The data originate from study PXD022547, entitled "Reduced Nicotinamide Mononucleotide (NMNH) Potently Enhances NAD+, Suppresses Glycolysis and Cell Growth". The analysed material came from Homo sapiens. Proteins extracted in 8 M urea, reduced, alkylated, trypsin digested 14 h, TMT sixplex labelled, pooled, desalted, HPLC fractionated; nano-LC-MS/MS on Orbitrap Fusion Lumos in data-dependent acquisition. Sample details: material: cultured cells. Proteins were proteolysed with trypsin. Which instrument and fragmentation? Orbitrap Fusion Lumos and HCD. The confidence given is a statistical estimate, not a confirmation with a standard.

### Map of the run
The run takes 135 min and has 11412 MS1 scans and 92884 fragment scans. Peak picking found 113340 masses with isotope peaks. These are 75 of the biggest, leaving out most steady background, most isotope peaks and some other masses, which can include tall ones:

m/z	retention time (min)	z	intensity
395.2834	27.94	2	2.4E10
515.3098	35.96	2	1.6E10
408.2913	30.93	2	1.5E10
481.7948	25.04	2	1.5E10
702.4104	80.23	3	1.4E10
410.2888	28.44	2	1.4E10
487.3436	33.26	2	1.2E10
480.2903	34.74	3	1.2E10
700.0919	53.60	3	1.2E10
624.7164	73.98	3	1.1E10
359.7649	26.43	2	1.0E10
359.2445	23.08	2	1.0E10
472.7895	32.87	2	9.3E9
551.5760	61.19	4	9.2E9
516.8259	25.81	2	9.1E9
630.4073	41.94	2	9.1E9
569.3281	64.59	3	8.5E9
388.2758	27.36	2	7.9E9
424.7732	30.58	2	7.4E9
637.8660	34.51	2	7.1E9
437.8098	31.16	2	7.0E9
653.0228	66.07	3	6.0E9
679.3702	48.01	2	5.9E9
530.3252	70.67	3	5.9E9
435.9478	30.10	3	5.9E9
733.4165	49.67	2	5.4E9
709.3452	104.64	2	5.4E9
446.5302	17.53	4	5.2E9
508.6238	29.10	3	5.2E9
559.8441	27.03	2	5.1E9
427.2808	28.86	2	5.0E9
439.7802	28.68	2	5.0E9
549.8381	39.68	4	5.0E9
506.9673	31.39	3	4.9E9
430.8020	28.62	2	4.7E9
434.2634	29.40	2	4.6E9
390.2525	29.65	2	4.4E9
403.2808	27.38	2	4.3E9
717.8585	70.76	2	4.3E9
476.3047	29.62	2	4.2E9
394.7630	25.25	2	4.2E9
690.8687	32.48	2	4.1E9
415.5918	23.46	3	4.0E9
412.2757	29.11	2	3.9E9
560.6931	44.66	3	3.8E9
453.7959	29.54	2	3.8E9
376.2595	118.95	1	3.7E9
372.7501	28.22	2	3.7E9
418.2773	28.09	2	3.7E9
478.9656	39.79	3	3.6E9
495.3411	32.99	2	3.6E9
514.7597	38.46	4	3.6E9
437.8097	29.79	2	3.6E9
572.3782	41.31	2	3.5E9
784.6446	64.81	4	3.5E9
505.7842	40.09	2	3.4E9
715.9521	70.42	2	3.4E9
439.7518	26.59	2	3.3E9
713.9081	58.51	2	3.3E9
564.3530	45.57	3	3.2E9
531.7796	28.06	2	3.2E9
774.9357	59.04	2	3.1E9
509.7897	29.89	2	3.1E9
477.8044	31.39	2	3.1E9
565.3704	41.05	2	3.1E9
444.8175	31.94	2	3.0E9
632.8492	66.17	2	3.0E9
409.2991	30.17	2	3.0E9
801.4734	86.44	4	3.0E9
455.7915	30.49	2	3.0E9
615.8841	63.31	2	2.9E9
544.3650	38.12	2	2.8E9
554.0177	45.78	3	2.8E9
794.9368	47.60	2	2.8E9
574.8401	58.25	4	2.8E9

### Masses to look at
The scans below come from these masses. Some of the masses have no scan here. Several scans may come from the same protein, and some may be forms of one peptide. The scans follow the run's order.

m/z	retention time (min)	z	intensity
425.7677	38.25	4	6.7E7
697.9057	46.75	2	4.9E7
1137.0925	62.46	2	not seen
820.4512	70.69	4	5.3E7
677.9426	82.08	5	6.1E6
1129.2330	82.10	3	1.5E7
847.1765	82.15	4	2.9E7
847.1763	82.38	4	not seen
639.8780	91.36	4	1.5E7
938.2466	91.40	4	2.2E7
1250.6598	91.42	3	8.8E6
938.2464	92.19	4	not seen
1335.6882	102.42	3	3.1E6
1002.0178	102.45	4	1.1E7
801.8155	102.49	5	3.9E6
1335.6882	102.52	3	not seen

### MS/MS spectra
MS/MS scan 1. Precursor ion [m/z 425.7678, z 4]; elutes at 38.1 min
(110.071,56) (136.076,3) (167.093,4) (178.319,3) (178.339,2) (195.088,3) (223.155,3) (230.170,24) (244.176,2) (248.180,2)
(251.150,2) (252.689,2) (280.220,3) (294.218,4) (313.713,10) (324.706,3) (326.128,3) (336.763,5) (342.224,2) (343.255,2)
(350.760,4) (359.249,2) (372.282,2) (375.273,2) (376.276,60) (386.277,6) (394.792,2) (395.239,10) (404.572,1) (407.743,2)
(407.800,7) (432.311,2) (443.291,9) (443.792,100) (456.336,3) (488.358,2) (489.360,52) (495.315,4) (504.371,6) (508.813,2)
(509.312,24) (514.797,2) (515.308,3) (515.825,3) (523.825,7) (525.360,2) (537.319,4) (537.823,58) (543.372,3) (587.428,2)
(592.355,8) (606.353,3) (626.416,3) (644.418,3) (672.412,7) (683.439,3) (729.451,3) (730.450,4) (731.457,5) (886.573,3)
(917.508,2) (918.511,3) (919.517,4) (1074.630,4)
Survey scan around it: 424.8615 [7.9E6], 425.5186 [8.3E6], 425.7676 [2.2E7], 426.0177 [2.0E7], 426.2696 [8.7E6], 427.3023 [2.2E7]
Rank 1: (tmt)-K(tmt)IADMGHLK(tmt)
Confidence in the match: 0.99
Fragment ions:
110.071: H immonium
167.093: int. GH-CO
195.088: int. GH
223.155: int. HL-CO
230.170: whole tag
251.150: int. HL
294.218: b1++
313.713: y3++
326.128: int. MGH
342.224: y4++
350.760: b2++
359.249: y1-NH3
376.276: y1
386.277: b3++
404.572: b7+++
407.743: y5++
443.792: b4++
489.360: y2
509.312: b5++
537.823: b6++
587.428: b1
606.353: b7++
626.416: y3
683.439: y4
886.573: b4
1074.630: b6

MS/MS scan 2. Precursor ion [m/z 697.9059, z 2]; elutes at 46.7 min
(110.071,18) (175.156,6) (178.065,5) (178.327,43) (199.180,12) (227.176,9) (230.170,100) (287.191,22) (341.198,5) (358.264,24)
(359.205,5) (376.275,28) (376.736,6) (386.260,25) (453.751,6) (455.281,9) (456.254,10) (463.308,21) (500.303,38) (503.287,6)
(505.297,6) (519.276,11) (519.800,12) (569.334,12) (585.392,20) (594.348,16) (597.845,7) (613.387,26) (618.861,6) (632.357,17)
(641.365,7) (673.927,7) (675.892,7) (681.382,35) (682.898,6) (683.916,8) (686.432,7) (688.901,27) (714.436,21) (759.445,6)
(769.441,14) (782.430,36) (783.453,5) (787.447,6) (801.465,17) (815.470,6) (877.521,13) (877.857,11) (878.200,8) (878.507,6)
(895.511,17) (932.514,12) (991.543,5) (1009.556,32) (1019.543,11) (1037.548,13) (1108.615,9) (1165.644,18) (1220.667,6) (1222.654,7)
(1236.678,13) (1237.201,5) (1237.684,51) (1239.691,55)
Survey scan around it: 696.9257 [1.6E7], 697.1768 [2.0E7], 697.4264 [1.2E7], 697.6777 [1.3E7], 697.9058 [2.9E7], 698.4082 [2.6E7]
Rank 1: (tmt)-GVNLTSMSK(tmt)
Confidence in the match: 0.99
Fragment ions:
230.170: whole tag
287.191: b1
341.198: y4++
358.264: a2
376.275: y1
386.260: b2
463.308: y2
500.303: b3
585.392: a4
594.348: y3
613.387: b4
681.382: y4
688.901: prec-H2O++
714.436: b5
782.430: y5
783.453: b6-H2O
801.465: b6
895.511: y6
932.514: b7
991.543: y7-H2O
1009.556: y7
1019.543: b8
1108.615: y8

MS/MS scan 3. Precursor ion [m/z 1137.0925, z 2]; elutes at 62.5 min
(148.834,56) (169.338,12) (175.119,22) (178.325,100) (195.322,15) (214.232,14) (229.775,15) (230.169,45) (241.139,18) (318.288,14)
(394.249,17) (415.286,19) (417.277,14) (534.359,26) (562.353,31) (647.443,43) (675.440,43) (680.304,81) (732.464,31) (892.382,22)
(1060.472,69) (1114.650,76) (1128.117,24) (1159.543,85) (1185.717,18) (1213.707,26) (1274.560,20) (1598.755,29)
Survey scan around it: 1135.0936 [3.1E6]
Rank 1: K(tmt)GFIGPGIDVPAPDMSTGER
Confidence in the match: 0.98
Fragment ions:
175.119: y1
230.169: whole tag
415.286: b2
534.359: a3
562.353: b3
647.443: a4
675.440: b4
680.304: y6
732.464: b5
892.382: y8
1060.472: y10
1114.650: b9
1159.543: y11
1185.717: a10
1213.707: b10
1274.560: y12
1598.755: y16

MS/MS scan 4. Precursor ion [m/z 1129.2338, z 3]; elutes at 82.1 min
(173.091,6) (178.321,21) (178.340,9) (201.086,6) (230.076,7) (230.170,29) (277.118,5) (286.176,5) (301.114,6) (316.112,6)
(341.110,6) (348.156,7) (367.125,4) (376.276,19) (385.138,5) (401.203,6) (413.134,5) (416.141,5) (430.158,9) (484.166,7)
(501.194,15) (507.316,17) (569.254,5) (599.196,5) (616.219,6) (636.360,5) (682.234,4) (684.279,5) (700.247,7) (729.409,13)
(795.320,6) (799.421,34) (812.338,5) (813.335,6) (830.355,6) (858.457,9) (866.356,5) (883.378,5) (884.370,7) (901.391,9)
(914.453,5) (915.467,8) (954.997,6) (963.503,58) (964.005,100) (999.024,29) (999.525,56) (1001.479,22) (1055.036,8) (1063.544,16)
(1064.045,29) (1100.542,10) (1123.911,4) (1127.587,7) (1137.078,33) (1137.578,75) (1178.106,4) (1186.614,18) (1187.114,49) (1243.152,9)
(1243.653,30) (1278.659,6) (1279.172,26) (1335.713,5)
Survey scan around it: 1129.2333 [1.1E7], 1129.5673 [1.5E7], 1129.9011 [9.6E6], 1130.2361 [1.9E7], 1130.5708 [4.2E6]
Rank 1: AEDNADTLALVFEAPNQEK(tmt)VSDYEMK(tmt)
Confidence in the match: 0.99
Fragment ions:
173.091: a2
201.086: b2
230.076: int. DN
230.170: whole tag
277.118: int. FE
286.176: int. TLA
301.114: int. DNA
316.112: b3
348.156: int. FEA
376.276: y1
401.203: int. ADTL
413.134: b4-NH3
416.141: int. DNAD
430.158: b4
484.166: b5-NH3
501.194: b5
507.316: y2
599.196: b6-NH3
616.219: b6
636.360: y3
700.247: b7-NH3
729.409: y8++
799.421: y4
812.338: b8-H2O
813.335: b8-NH3
830.355: b8
883.378: b9-H2O
884.370: b9-NH3
901.391: b9
914.453: y5
954.997: y12-NH3++
963.503: y12++
964.005: y12++ iso1
999.024: y13++
999.525: y13++ iso1
1001.479: y6
1055.036: y14-NH3++
1063.544: y14++
1064.045: y14++ iso1
1100.542: y7
1137.078: y15++
1137.578: y15++ iso1
1178.106: y16-NH3++
1186.614: y16++
1187.114: y16++ iso1
1243.152: y17++
1278.659: y18++

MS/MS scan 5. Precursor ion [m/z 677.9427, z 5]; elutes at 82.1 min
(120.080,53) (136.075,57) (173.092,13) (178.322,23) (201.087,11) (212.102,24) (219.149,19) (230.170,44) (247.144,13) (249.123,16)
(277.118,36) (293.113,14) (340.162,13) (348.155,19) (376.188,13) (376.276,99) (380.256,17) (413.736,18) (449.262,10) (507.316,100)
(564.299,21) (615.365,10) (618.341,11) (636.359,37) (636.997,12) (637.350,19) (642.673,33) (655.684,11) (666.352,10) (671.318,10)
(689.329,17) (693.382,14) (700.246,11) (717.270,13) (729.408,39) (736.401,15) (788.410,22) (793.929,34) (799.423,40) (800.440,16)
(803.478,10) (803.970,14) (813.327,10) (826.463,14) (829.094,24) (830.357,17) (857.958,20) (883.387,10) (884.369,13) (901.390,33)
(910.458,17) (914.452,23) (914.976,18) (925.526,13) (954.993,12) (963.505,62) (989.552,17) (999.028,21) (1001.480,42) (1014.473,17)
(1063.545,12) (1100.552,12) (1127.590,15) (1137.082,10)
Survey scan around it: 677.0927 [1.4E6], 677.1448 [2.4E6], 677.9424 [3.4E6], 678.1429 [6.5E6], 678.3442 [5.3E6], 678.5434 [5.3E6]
The same neutral mass as scan 4, in a different charge state and at about the same time. The peaks in common include that scan's y5, y6, y7, y8++, y12++, y13++, y14++ and y15++.
Rank 1: AEDNADTLALVFEAPNQEK(tmt)VSDYEMK(tmt)
Confidence in the match: 0.99
Fragment ions:
120.080: F immonium
136.075: Y immonium
173.092: a2
201.087: b2
212.102: int. PN
219.149: int. VF-CO
230.170: whole tag
247.144: int. VF
249.123: int. FE-CO
277.118: int. FE
293.113: int. YE
340.162: int. PNQ
348.155: int. FEA
376.188: int. VFE
376.276: y1
507.316: y2
615.365: int. QEK(tmt)
636.359: y3
642.673: y12+++
666.352: y13+++
700.246: b7-NH3
717.270: b7
729.408: y8++
793.929: y9++
799.423: y4
813.327: b8-NH3
826.463: int. PNQEK(tmt)
830.357: b8
857.958: y10++
883.387: b9-H2O
884.369: b9-NH3
901.390: b9
914.452: y5
914.976: y11++
925.526: int. PNQEK(tmt)V
954.993: y12-NH3++
963.505: y12++
999.028: y13++
1001.480: y6
1014.473: b10
1063.545: y14++
1100.552: y7
1137.082: y15++

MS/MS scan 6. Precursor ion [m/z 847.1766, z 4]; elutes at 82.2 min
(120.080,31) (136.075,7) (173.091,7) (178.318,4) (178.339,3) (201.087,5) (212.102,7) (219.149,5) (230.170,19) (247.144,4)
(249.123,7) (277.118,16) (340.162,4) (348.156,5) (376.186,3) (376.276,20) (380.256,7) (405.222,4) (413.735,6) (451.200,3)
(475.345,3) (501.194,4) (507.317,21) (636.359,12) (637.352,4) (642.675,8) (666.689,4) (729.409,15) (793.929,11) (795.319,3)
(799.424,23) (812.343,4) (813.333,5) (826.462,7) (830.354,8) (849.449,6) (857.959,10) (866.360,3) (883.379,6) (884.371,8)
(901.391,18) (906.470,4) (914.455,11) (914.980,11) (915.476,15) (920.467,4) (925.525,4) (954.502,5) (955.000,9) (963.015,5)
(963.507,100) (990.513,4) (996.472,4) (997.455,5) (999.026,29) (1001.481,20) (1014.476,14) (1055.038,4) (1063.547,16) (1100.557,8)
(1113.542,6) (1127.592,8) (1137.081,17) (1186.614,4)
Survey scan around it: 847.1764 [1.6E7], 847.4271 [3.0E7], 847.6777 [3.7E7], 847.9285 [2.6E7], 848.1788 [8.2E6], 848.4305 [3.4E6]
The same neutral mass as scan 5, at another charge and at about the same time. Recurring here: scan 5's y9++, y10++, y11++, y12++, y12+++, y13++, y14++ and y15++.
Rank 1: AEDNADTLALVFEAPNQEK(tmt)VSDYEMK(tmt)
Confidence in the match: 0.99
Fragment ions:
120.080: F immonium
136.075: Y immonium
173.091: a2
201.087: b2
212.102: int. PN
219.149: int. VF-CO
230.170: whole tag
247.144: int. VF
249.123: int. FE-CO
277.118: int. FE
340.162: int. PNQ
348.156: int. FEA
376.186: int. VFE
376.276: y1
501.194: b5
507.317: y2
636.359: y3
642.675: y12+++
729.409: y8++
793.929: y9++
799.424: y4
812.343: b8-H2O
813.333: b8-NH3
826.462: int. PNQEK(tmt)
830.354: b8
849.449: y10-NH3++
857.959: y10++
883.379: b9-H2O
884.371: b9-NH3
901.391: b9
906.470: y11-NH3++
914.455: y5
914.980: y11++
915.476: y11++ iso1
925.525: int. PNQEK(tmt)V
954.502: y12-H2O++
955.000: y12-NH3++
963.507: y12++
990.513: y13-NH3++
996.472: b10-H2O
997.455: b10-NH3
999.026: y13++
1001.481: y6
1014.476: b10
1055.038: y14-NH3++
1063.547: y14++
1100.557: y7
1113.542: b11
1137.081: y15++
1186.614: y16++

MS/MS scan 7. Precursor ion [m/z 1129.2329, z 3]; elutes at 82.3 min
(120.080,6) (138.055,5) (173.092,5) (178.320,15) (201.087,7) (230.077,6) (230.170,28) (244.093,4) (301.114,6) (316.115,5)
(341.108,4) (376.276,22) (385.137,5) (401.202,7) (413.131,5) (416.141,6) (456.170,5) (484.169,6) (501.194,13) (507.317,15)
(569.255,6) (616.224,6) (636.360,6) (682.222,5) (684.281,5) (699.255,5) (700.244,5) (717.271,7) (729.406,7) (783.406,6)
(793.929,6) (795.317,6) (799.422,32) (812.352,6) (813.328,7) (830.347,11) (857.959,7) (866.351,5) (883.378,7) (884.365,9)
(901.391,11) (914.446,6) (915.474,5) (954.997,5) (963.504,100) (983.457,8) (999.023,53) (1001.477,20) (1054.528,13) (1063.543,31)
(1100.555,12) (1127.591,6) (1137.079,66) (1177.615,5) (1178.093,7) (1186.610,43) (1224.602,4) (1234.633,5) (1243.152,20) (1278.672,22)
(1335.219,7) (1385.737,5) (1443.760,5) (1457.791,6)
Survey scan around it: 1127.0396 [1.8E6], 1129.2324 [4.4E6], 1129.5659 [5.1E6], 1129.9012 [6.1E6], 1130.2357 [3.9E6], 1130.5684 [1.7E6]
Same neutral mass as scan 5, at another charge and at about the same time. Shared peaks include that scan's y7, y8++, y9++, y10++, y12++, y13++, y14++ and y15++.
Rank 1: AEDNADTLALVFEAPNQEK(tmt)VSDYEMK(tmt)
Confidence in the match: 0.99
Fragment ions:
120.080: F immonium
173.092: a2
201.087: b2
230.077: int. DN
230.170: whole tag
301.114: int. DNA
316.115: b3
376.276: y1
401.202: int. ADTL
413.131: b4-NH3
416.141: int. DNAD
484.169: b5-NH3
501.194: b5
507.317: y2
616.224: b6
636.360: y3
699.255: b7-H2O
700.244: b7-NH3
717.271: b7
729.406: y8++
793.929: y9++
799.422: y4
812.352: b8-H2O
813.328: b8-NH3
830.347: b8
857.959: y10++
883.378: b9-H2O
884.365: b9-NH3
901.391: b9
914.446: y5
954.997: y12-NH3++
963.504: y12++
983.457: y6-H2O
999.023: y13++
1001.477: y6
1054.528: y14-H2O++
1063.543: y14++
1100.555: y7
1137.079: y15++
1177.615: y16-H2O++
1178.093: y16-NH3++
1186.610: y16++
1234.633: y17-NH3++
1243.152: y17++
1278.672: y18++
1335.219: y19++
1385.737: y20++
1457.791: y8

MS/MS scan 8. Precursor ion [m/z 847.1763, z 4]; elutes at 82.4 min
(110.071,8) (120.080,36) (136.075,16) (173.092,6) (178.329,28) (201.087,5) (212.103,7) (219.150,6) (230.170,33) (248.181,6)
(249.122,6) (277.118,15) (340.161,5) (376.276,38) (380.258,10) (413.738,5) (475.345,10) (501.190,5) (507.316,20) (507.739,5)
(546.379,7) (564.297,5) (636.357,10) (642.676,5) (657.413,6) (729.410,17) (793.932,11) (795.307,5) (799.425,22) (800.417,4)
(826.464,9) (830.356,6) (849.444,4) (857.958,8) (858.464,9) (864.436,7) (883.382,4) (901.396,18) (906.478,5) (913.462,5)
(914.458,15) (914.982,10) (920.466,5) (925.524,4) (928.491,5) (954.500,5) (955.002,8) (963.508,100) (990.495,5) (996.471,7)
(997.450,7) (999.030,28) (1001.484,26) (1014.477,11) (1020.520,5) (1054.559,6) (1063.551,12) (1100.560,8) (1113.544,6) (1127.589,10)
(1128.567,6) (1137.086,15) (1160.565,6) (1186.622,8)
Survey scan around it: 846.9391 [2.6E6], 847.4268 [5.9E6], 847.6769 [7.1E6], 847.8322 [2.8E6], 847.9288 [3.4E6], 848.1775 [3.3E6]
The same neutral mass as scan 7, in a different charge state and at about the same time. The peaks in common include scan 7's y8++, y9++, y10++, y12++, y13++, y14++, y15++ and y16++.
Rank 1: AEDNADTLALVFEAPNQEK(tmt)VSDYEMK(tmt)
Confidence in the match: 0.99
Fragment ions:
120.080: F immonium
136.075: Y immonium
173.092: a2
201.087: b2
212.103: int. PN
230.170: whole tag
249.122: int. FE-CO
277.118: int. FE
340.161: int. PNQ
376.276: y1
501.190: b5
507.316: y2
636.357: y3
642.676: y12+++
729.410: y8++
793.932: y9++
799.425: y4
826.464: int. PNQEK(tmt)
830.356: b8
849.444: y10-NH3++
857.958: y10++
858.464: y10++ iso1
883.382: b9-H2O
901.396: b9
906.478: y11-NH3++
914.458: y5
914.982: y11++
954.500: y12-H2O++
955.002: y12-NH3++
963.508: y12++
996.471: b10-H2O
997.450: b10-NH3
999.030: y13++
1001.484: y6
1014.477: b10
1063.551: y14++
1100.560: y7
1113.544: b11
1128.567: y15-NH3++
1137.086: y15++
1186.622: y16++

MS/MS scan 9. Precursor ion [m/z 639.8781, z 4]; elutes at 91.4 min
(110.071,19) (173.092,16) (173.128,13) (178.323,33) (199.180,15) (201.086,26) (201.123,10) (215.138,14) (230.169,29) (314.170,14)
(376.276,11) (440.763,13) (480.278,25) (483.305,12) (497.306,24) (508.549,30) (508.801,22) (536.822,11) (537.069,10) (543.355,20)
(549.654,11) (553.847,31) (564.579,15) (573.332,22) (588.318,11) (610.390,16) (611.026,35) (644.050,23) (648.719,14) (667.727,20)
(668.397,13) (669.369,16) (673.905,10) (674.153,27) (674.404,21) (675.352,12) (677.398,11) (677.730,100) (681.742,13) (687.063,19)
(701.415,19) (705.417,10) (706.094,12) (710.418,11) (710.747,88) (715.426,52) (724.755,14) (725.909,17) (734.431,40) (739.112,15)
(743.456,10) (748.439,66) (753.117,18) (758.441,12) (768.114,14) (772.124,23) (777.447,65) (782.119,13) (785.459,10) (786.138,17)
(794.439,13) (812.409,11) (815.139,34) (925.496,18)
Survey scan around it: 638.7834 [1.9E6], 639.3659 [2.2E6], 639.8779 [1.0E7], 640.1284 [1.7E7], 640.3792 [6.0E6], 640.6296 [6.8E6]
Rank 1: (tmt)-TAFLAGEGLFTLSLNIRFK(tmt)
Confidence in the match: 0.45
Fragment ions:
230.169: whole tag
376.276: y1
553.847: y7++
610.390: y8++
715.426: b5-H2O

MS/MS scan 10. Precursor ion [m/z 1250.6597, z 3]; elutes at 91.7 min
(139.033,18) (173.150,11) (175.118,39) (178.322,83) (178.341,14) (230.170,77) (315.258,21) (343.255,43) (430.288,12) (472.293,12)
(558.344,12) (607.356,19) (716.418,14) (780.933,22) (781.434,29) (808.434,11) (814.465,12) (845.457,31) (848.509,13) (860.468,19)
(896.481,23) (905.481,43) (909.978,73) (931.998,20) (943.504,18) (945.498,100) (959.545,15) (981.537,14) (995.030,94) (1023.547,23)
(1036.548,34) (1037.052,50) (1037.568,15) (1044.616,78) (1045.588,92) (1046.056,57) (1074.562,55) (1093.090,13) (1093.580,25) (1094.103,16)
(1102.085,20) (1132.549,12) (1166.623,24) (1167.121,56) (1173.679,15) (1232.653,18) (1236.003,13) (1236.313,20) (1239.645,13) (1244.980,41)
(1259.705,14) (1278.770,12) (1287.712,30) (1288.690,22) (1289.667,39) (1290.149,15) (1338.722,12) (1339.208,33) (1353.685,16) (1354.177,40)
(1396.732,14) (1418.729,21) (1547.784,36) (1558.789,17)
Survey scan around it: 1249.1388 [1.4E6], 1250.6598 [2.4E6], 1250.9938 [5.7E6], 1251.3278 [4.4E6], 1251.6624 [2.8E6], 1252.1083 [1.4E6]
Rank 1: (tmt)-LSQTSNVDK(tmt)EEEAVTIEMNEPVQLTFALR
Confidence in the match: 0.99
Fragment ions:
175.118: y1
230.170: whole tag
315.258: a1
343.255: b1
430.288: b2
558.344: b3
607.356: y5
716.418: b9++
780.933: b10++
781.434: b10++ iso1
845.457: b11++
848.509: y7
860.468: b6
909.978: b12++
945.498: b13++
959.545: b7
995.030: b14++
1036.548: b15-H2O++
1037.052: b15-NH3++
1044.616: y9
1074.562: b8
1093.090: b16-H2O++
1093.580: b16-NH3++
1102.085: b16++
1166.623: b17++
1167.121: b17++ iso1
1173.679: y10
1244.980: prec-NH3+++
1287.712: y11
1338.722: y21++
1353.685: b20++
1354.177: b20++ iso1
1418.729: y12
1547.784: y13

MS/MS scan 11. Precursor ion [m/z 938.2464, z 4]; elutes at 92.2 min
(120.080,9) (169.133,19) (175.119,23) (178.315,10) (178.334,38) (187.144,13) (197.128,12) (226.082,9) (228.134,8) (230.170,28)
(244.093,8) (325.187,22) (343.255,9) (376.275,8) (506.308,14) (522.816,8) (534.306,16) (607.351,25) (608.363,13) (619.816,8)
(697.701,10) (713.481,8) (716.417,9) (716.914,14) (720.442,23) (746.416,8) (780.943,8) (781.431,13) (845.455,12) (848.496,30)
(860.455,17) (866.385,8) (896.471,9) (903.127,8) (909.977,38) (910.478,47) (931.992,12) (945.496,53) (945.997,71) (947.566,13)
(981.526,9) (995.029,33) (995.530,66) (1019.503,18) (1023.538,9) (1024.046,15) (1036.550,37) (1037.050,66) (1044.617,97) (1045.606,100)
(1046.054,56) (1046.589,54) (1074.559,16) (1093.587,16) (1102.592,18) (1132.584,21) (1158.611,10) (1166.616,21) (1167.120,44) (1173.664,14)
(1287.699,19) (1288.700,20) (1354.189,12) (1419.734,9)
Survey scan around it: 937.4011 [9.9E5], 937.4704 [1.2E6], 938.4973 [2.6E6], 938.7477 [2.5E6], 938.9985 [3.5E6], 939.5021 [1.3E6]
Same neutral mass as scan 10, at another charge and at about the same time. Recurring here: scan 10's b14++, b17++, y1, y5, y7, y9, y10 and y11.
Rank 1: (tmt)-LSQTSNVDK(tmt)EEEAVTIEMNEPVQLTFALR
Confidence in the match: 0.99
Fragment ions:
120.080: F immonium
169.133: int. PV-CO
175.119: y1
197.128: int. PV
226.082: int. NE-H2O
228.134: int. VQ
230.170: whole tag
244.093: int. NE
325.187: int. PVQ
343.255: b1
506.308: y4
522.816: y9++
607.351: y5
716.417: b9++
716.914: b9++ iso1
720.442: y6
746.416: b5
780.943: b10++
845.455: b11++
848.496: y7
860.455: b6
909.977: b12++
910.478: b12++ iso1
945.496: b13++
945.997: b13++ iso1
947.566: y8
995.029: b14++
995.530: b14++ iso1
1036.550: b15-H2O++
1037.050: b15-NH3++
1044.617: y9
1074.559: b8
1093.587: b16-NH3++
1166.616: b17++
1167.120: b17++ iso1
1173.664: y10
1287.699: y11
1288.700: y11 iso1

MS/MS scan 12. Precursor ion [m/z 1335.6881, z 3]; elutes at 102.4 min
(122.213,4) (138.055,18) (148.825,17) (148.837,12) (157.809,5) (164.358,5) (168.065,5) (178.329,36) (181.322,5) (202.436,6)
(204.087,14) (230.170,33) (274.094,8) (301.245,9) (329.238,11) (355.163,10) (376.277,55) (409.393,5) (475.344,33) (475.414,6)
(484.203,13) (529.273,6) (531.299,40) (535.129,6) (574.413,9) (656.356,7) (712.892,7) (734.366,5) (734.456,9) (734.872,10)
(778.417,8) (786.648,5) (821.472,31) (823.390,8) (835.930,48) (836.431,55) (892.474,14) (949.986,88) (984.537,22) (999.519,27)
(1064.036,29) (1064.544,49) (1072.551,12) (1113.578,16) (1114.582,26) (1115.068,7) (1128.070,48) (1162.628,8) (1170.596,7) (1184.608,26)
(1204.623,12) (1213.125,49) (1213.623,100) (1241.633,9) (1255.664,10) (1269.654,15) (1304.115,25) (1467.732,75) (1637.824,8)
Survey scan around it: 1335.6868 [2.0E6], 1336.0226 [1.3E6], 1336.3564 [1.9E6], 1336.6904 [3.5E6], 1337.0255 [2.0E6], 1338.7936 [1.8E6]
Rank 1: (tmt)-VSDYEMK(tmt)LMDLDVEQLGIPEQEYSC(cam)VVK(tmt)
Confidence in the match: 0.99
Fragment ions:
230.170: whole tag
301.245: a1
329.238: b1
355.163: int. PEQ
376.277: y1
475.344: y2
484.203: int. PEQE
531.299: b3
574.413: y3
656.356: b7++
712.892: b8++
734.366: y10++
778.417: b9++
821.472: y5
823.390: b5
835.930: b10++
836.431: b10++ iso1
892.474: b11++
949.986: b12++
984.537: y6
999.519: b13++
1064.036: b14++
1064.544: b14++ iso1
1113.578: y7
1128.070: b15++
1184.608: b16++
1204.623: b17-NH3++
1213.125: b17++
1213.623: b17++ iso1
1241.633: y8
1269.654: b18++
1467.732: y10
1637.824: y12

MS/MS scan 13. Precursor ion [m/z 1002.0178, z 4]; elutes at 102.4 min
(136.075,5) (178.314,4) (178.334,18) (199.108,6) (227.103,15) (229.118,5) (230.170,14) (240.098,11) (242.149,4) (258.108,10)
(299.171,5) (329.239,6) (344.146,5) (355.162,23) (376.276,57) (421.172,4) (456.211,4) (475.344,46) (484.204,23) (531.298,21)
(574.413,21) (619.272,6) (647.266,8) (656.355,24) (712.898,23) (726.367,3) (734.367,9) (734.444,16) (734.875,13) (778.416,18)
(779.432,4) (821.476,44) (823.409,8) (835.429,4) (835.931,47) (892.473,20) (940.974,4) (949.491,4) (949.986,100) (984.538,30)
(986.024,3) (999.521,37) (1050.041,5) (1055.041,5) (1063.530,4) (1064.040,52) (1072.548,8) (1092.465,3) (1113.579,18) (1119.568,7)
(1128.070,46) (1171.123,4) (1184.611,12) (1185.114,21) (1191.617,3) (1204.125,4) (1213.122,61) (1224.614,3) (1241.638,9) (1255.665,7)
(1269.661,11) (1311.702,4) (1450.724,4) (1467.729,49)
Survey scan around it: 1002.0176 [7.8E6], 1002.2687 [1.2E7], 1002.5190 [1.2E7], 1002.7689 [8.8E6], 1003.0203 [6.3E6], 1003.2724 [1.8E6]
Same neutral mass as scan 12, at another charge and at about the same time. The peaks in common include that scan's y2, y3, y5, y6, y7, y8, y10 and y10++.
Rank 1: (tmt)-VSDYEMK(tmt)LMDLDVEQLGIPEQEYSC(cam)VVK(tmt)
Confidence in the match: 0.99
Fragment ions:
136.075: Y immonium
199.108: int. PE-CO
227.103: int. PE
229.118: int. DL
230.170: whole tag
240.098: int. EQ-H2O
242.149: int. QL
258.108: int. EQ
299.171: int. QLG
329.239: b1
344.146: int. DLD
355.162: int. PEQ
376.276: y1
421.172: int. QEY
475.344: y2
484.204: int. PEQE
531.298: b3
574.413: y3
647.266: int. PEQEY
656.355: b7++
712.898: b8++
734.367: y10++
734.444: y4
734.875: y10++ iso1
778.416: b9++
821.476: y5
823.409: b5
835.931: b10++
892.473: b11++
940.974: b12-H2O++
949.986: b12++
984.538: y6
999.521: b13++
1055.041: b14-H2O++
1064.040: b14++
1113.579: y7
1119.568: b15-NH3++
1128.070: b15++
1184.611: b16++
1185.114: b16++ iso1
1204.125: b17-H2O++
1213.122: b17++
1224.614: y8-NH3
1241.638: y8
1269.661: b18++
1311.702: b7
1467.729: y10

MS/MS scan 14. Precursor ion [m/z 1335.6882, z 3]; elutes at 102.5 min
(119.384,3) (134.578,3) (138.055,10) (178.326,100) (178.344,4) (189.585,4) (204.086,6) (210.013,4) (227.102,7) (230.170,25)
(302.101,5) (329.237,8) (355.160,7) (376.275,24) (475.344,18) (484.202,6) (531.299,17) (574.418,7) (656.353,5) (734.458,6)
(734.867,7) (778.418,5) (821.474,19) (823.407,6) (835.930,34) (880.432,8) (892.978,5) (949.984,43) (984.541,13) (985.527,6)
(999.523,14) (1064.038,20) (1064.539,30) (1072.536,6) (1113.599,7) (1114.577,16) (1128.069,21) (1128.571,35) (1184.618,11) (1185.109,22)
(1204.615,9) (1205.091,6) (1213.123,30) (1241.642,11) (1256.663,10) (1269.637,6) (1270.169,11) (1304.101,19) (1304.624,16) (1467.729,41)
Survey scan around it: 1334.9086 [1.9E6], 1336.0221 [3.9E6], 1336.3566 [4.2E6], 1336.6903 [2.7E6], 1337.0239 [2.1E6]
The same precursor as scan 12 and at about the same time. The peaks in common include scan 12's y1, y2, y3, y5, y6, y7, y8 and y10.
Rank 1: (tmt)-VSDYEMK(tmt)LMDLDVEQLGIPEQEYSC(cam)VVK(tmt)
Confidence in the match: 0.99
Fragment ions:
227.102: int. PE
230.170: whole tag
329.237: b1
355.160: int. PEQ
376.275: y1
475.344: y2
484.202: int. PEQE
531.299: b3
574.418: y3
656.353: b7++
778.418: b9++
821.474: y5
823.407: b5
835.930: b10++
949.984: b12++
984.541: y6
999.523: b13++
1064.038: b14++
1064.539: b14++ iso1
1113.599: y7
1128.069: b15++
1128.571: b15++ iso1
1184.618: b16++
1185.109: b16++ iso1
1204.615: b17-NH3++
1213.123: b17++
1241.642: y8
1467.729: y10

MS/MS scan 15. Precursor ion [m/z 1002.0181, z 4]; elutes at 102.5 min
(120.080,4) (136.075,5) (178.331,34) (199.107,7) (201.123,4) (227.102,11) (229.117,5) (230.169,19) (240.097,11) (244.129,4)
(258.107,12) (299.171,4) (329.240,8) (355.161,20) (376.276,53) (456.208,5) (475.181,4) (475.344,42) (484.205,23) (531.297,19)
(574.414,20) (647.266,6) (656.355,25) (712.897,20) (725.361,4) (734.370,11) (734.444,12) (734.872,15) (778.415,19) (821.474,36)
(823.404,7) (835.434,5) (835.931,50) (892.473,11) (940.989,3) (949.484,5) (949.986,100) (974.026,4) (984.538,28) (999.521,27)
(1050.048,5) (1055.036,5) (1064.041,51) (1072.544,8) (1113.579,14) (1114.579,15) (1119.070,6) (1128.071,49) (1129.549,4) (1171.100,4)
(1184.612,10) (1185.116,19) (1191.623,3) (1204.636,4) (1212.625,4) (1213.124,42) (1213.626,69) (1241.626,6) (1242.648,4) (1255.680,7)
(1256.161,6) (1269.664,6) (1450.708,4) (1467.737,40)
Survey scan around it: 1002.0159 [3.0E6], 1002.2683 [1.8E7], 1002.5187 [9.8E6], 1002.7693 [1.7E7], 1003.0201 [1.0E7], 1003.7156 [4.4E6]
The same neutral mass as scan 14, in a different charge state and at about the same time. Shared peaks include that scan's b17++, y1, y2, y3, y5, y6, y7 and y10.
Rank 1: (tmt)-VSDYEMK(tmt)LMDLDVEQLGIPEQEYSC(cam)VVK(tmt)
Confidence in the match: 0.99
Fragment ions:
136.075: Y immonium
199.107: int. PE-CO
201.123: int. DL-CO
227.102: int. PE
229.117: int. DL
230.169: whole tag
240.097: int. EQ-H2O
258.107: int. EQ
299.171: int. QLG
329.240: b1
355.161: int. PEQ
376.276: y1
475.344: y2
484.205: int. PEQE
531.297: b3
574.414: y3
647.266: int. PEQEY
656.355: b7++
712.897: b8++
725.361: y10-H2O++
734.370: y10++
734.444: y4
734.872: y10++ iso1
778.415: b9++
821.474: y5
823.404: b5
835.931: b10++
892.473: b11++
940.989: b12-H2O++
949.986: b12++
984.538: y6
999.521: b13++
1055.036: b14-H2O++
1064.041: b14++
1113.579: y7
1114.579: y7 iso1
1119.070: b15-H2O++
1128.071: b15++
1184.612: b16++
1185.116: b16++ iso1
1213.124: b17++
1213.626: b17++ iso1
1269.664: b18++
1450.708: y10-NH3
1467.737: y10

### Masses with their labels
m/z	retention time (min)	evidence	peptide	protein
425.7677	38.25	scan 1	(tmt)-K(tmt)IADMGHLK(tmt)	PCNA
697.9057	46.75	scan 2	(tmt)-GVNLTSMSK(tmt)	PCNA
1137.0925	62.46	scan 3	K(tmt)GFIGPGIDVPAPDMSTGER	GLUD1
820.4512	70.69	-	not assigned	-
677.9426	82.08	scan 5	AEDNADTLALVFEAPNQEK(tmt)VSDYEMK(tmt)	PCNA
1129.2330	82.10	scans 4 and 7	AEDNADTLALVFEAPNQEK(tmt)VSDYEMK(tmt)	PCNA
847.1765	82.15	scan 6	AEDNADTLALVFEAPNQEK(tmt)VSDYEMK(tmt)	PCNA
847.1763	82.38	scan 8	AEDNADTLALVFEAPNQEK(tmt)VSDYEMK(tmt)	PCNA
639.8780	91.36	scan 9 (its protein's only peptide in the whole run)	(tmt)-TAFLAGEGLFTLSLNIRFK(tmt) (only a guess)	THEM5, if the peptide is right (rests on one peptide)
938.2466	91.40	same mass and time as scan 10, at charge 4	(tmt)-LSQTSNVDK(tmt)EEEAVTIEMNEPVQLTFALR	PCNA
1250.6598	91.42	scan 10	(tmt)-LSQTSNVDK(tmt)EEEAVTIEMNEPVQLTFALR	PCNA
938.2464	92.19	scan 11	(tmt)-LSQTSNVDK(tmt)EEEAVTIEMNEPVQLTFALR	PCNA
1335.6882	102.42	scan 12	(tmt)-VSDYEMK(tmt)LMDLDVEQLGIPEQEYSC(cam)VVK(tmt)	PCNA
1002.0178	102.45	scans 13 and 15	(tmt)-VSDYEMK(tmt)LMDLDVEQLGIPEQEYSC(cam)VVK(tmt)	PCNA
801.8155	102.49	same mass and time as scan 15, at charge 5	(tmt)-VSDYEMK(tmt)LMDLDVEQLGIPEQEYSC(cam)VVK(tmt)	PCNA
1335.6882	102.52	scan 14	(tmt)-VSDYEMK(tmt)LMDLDVEQLGIPEQEYSC(cam)VVK(tmt)	PCNA

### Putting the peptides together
- Scans 1, 2, 4, 5, 6, 7, 8, 10, 11, 12, 13, 14 and 15: 5 peptides of Proliferating cell nuclear antigen (PCNA, P12004). These scans cover residues 69-77, 92-138, 182-210 and 240-248 of its 261 residues.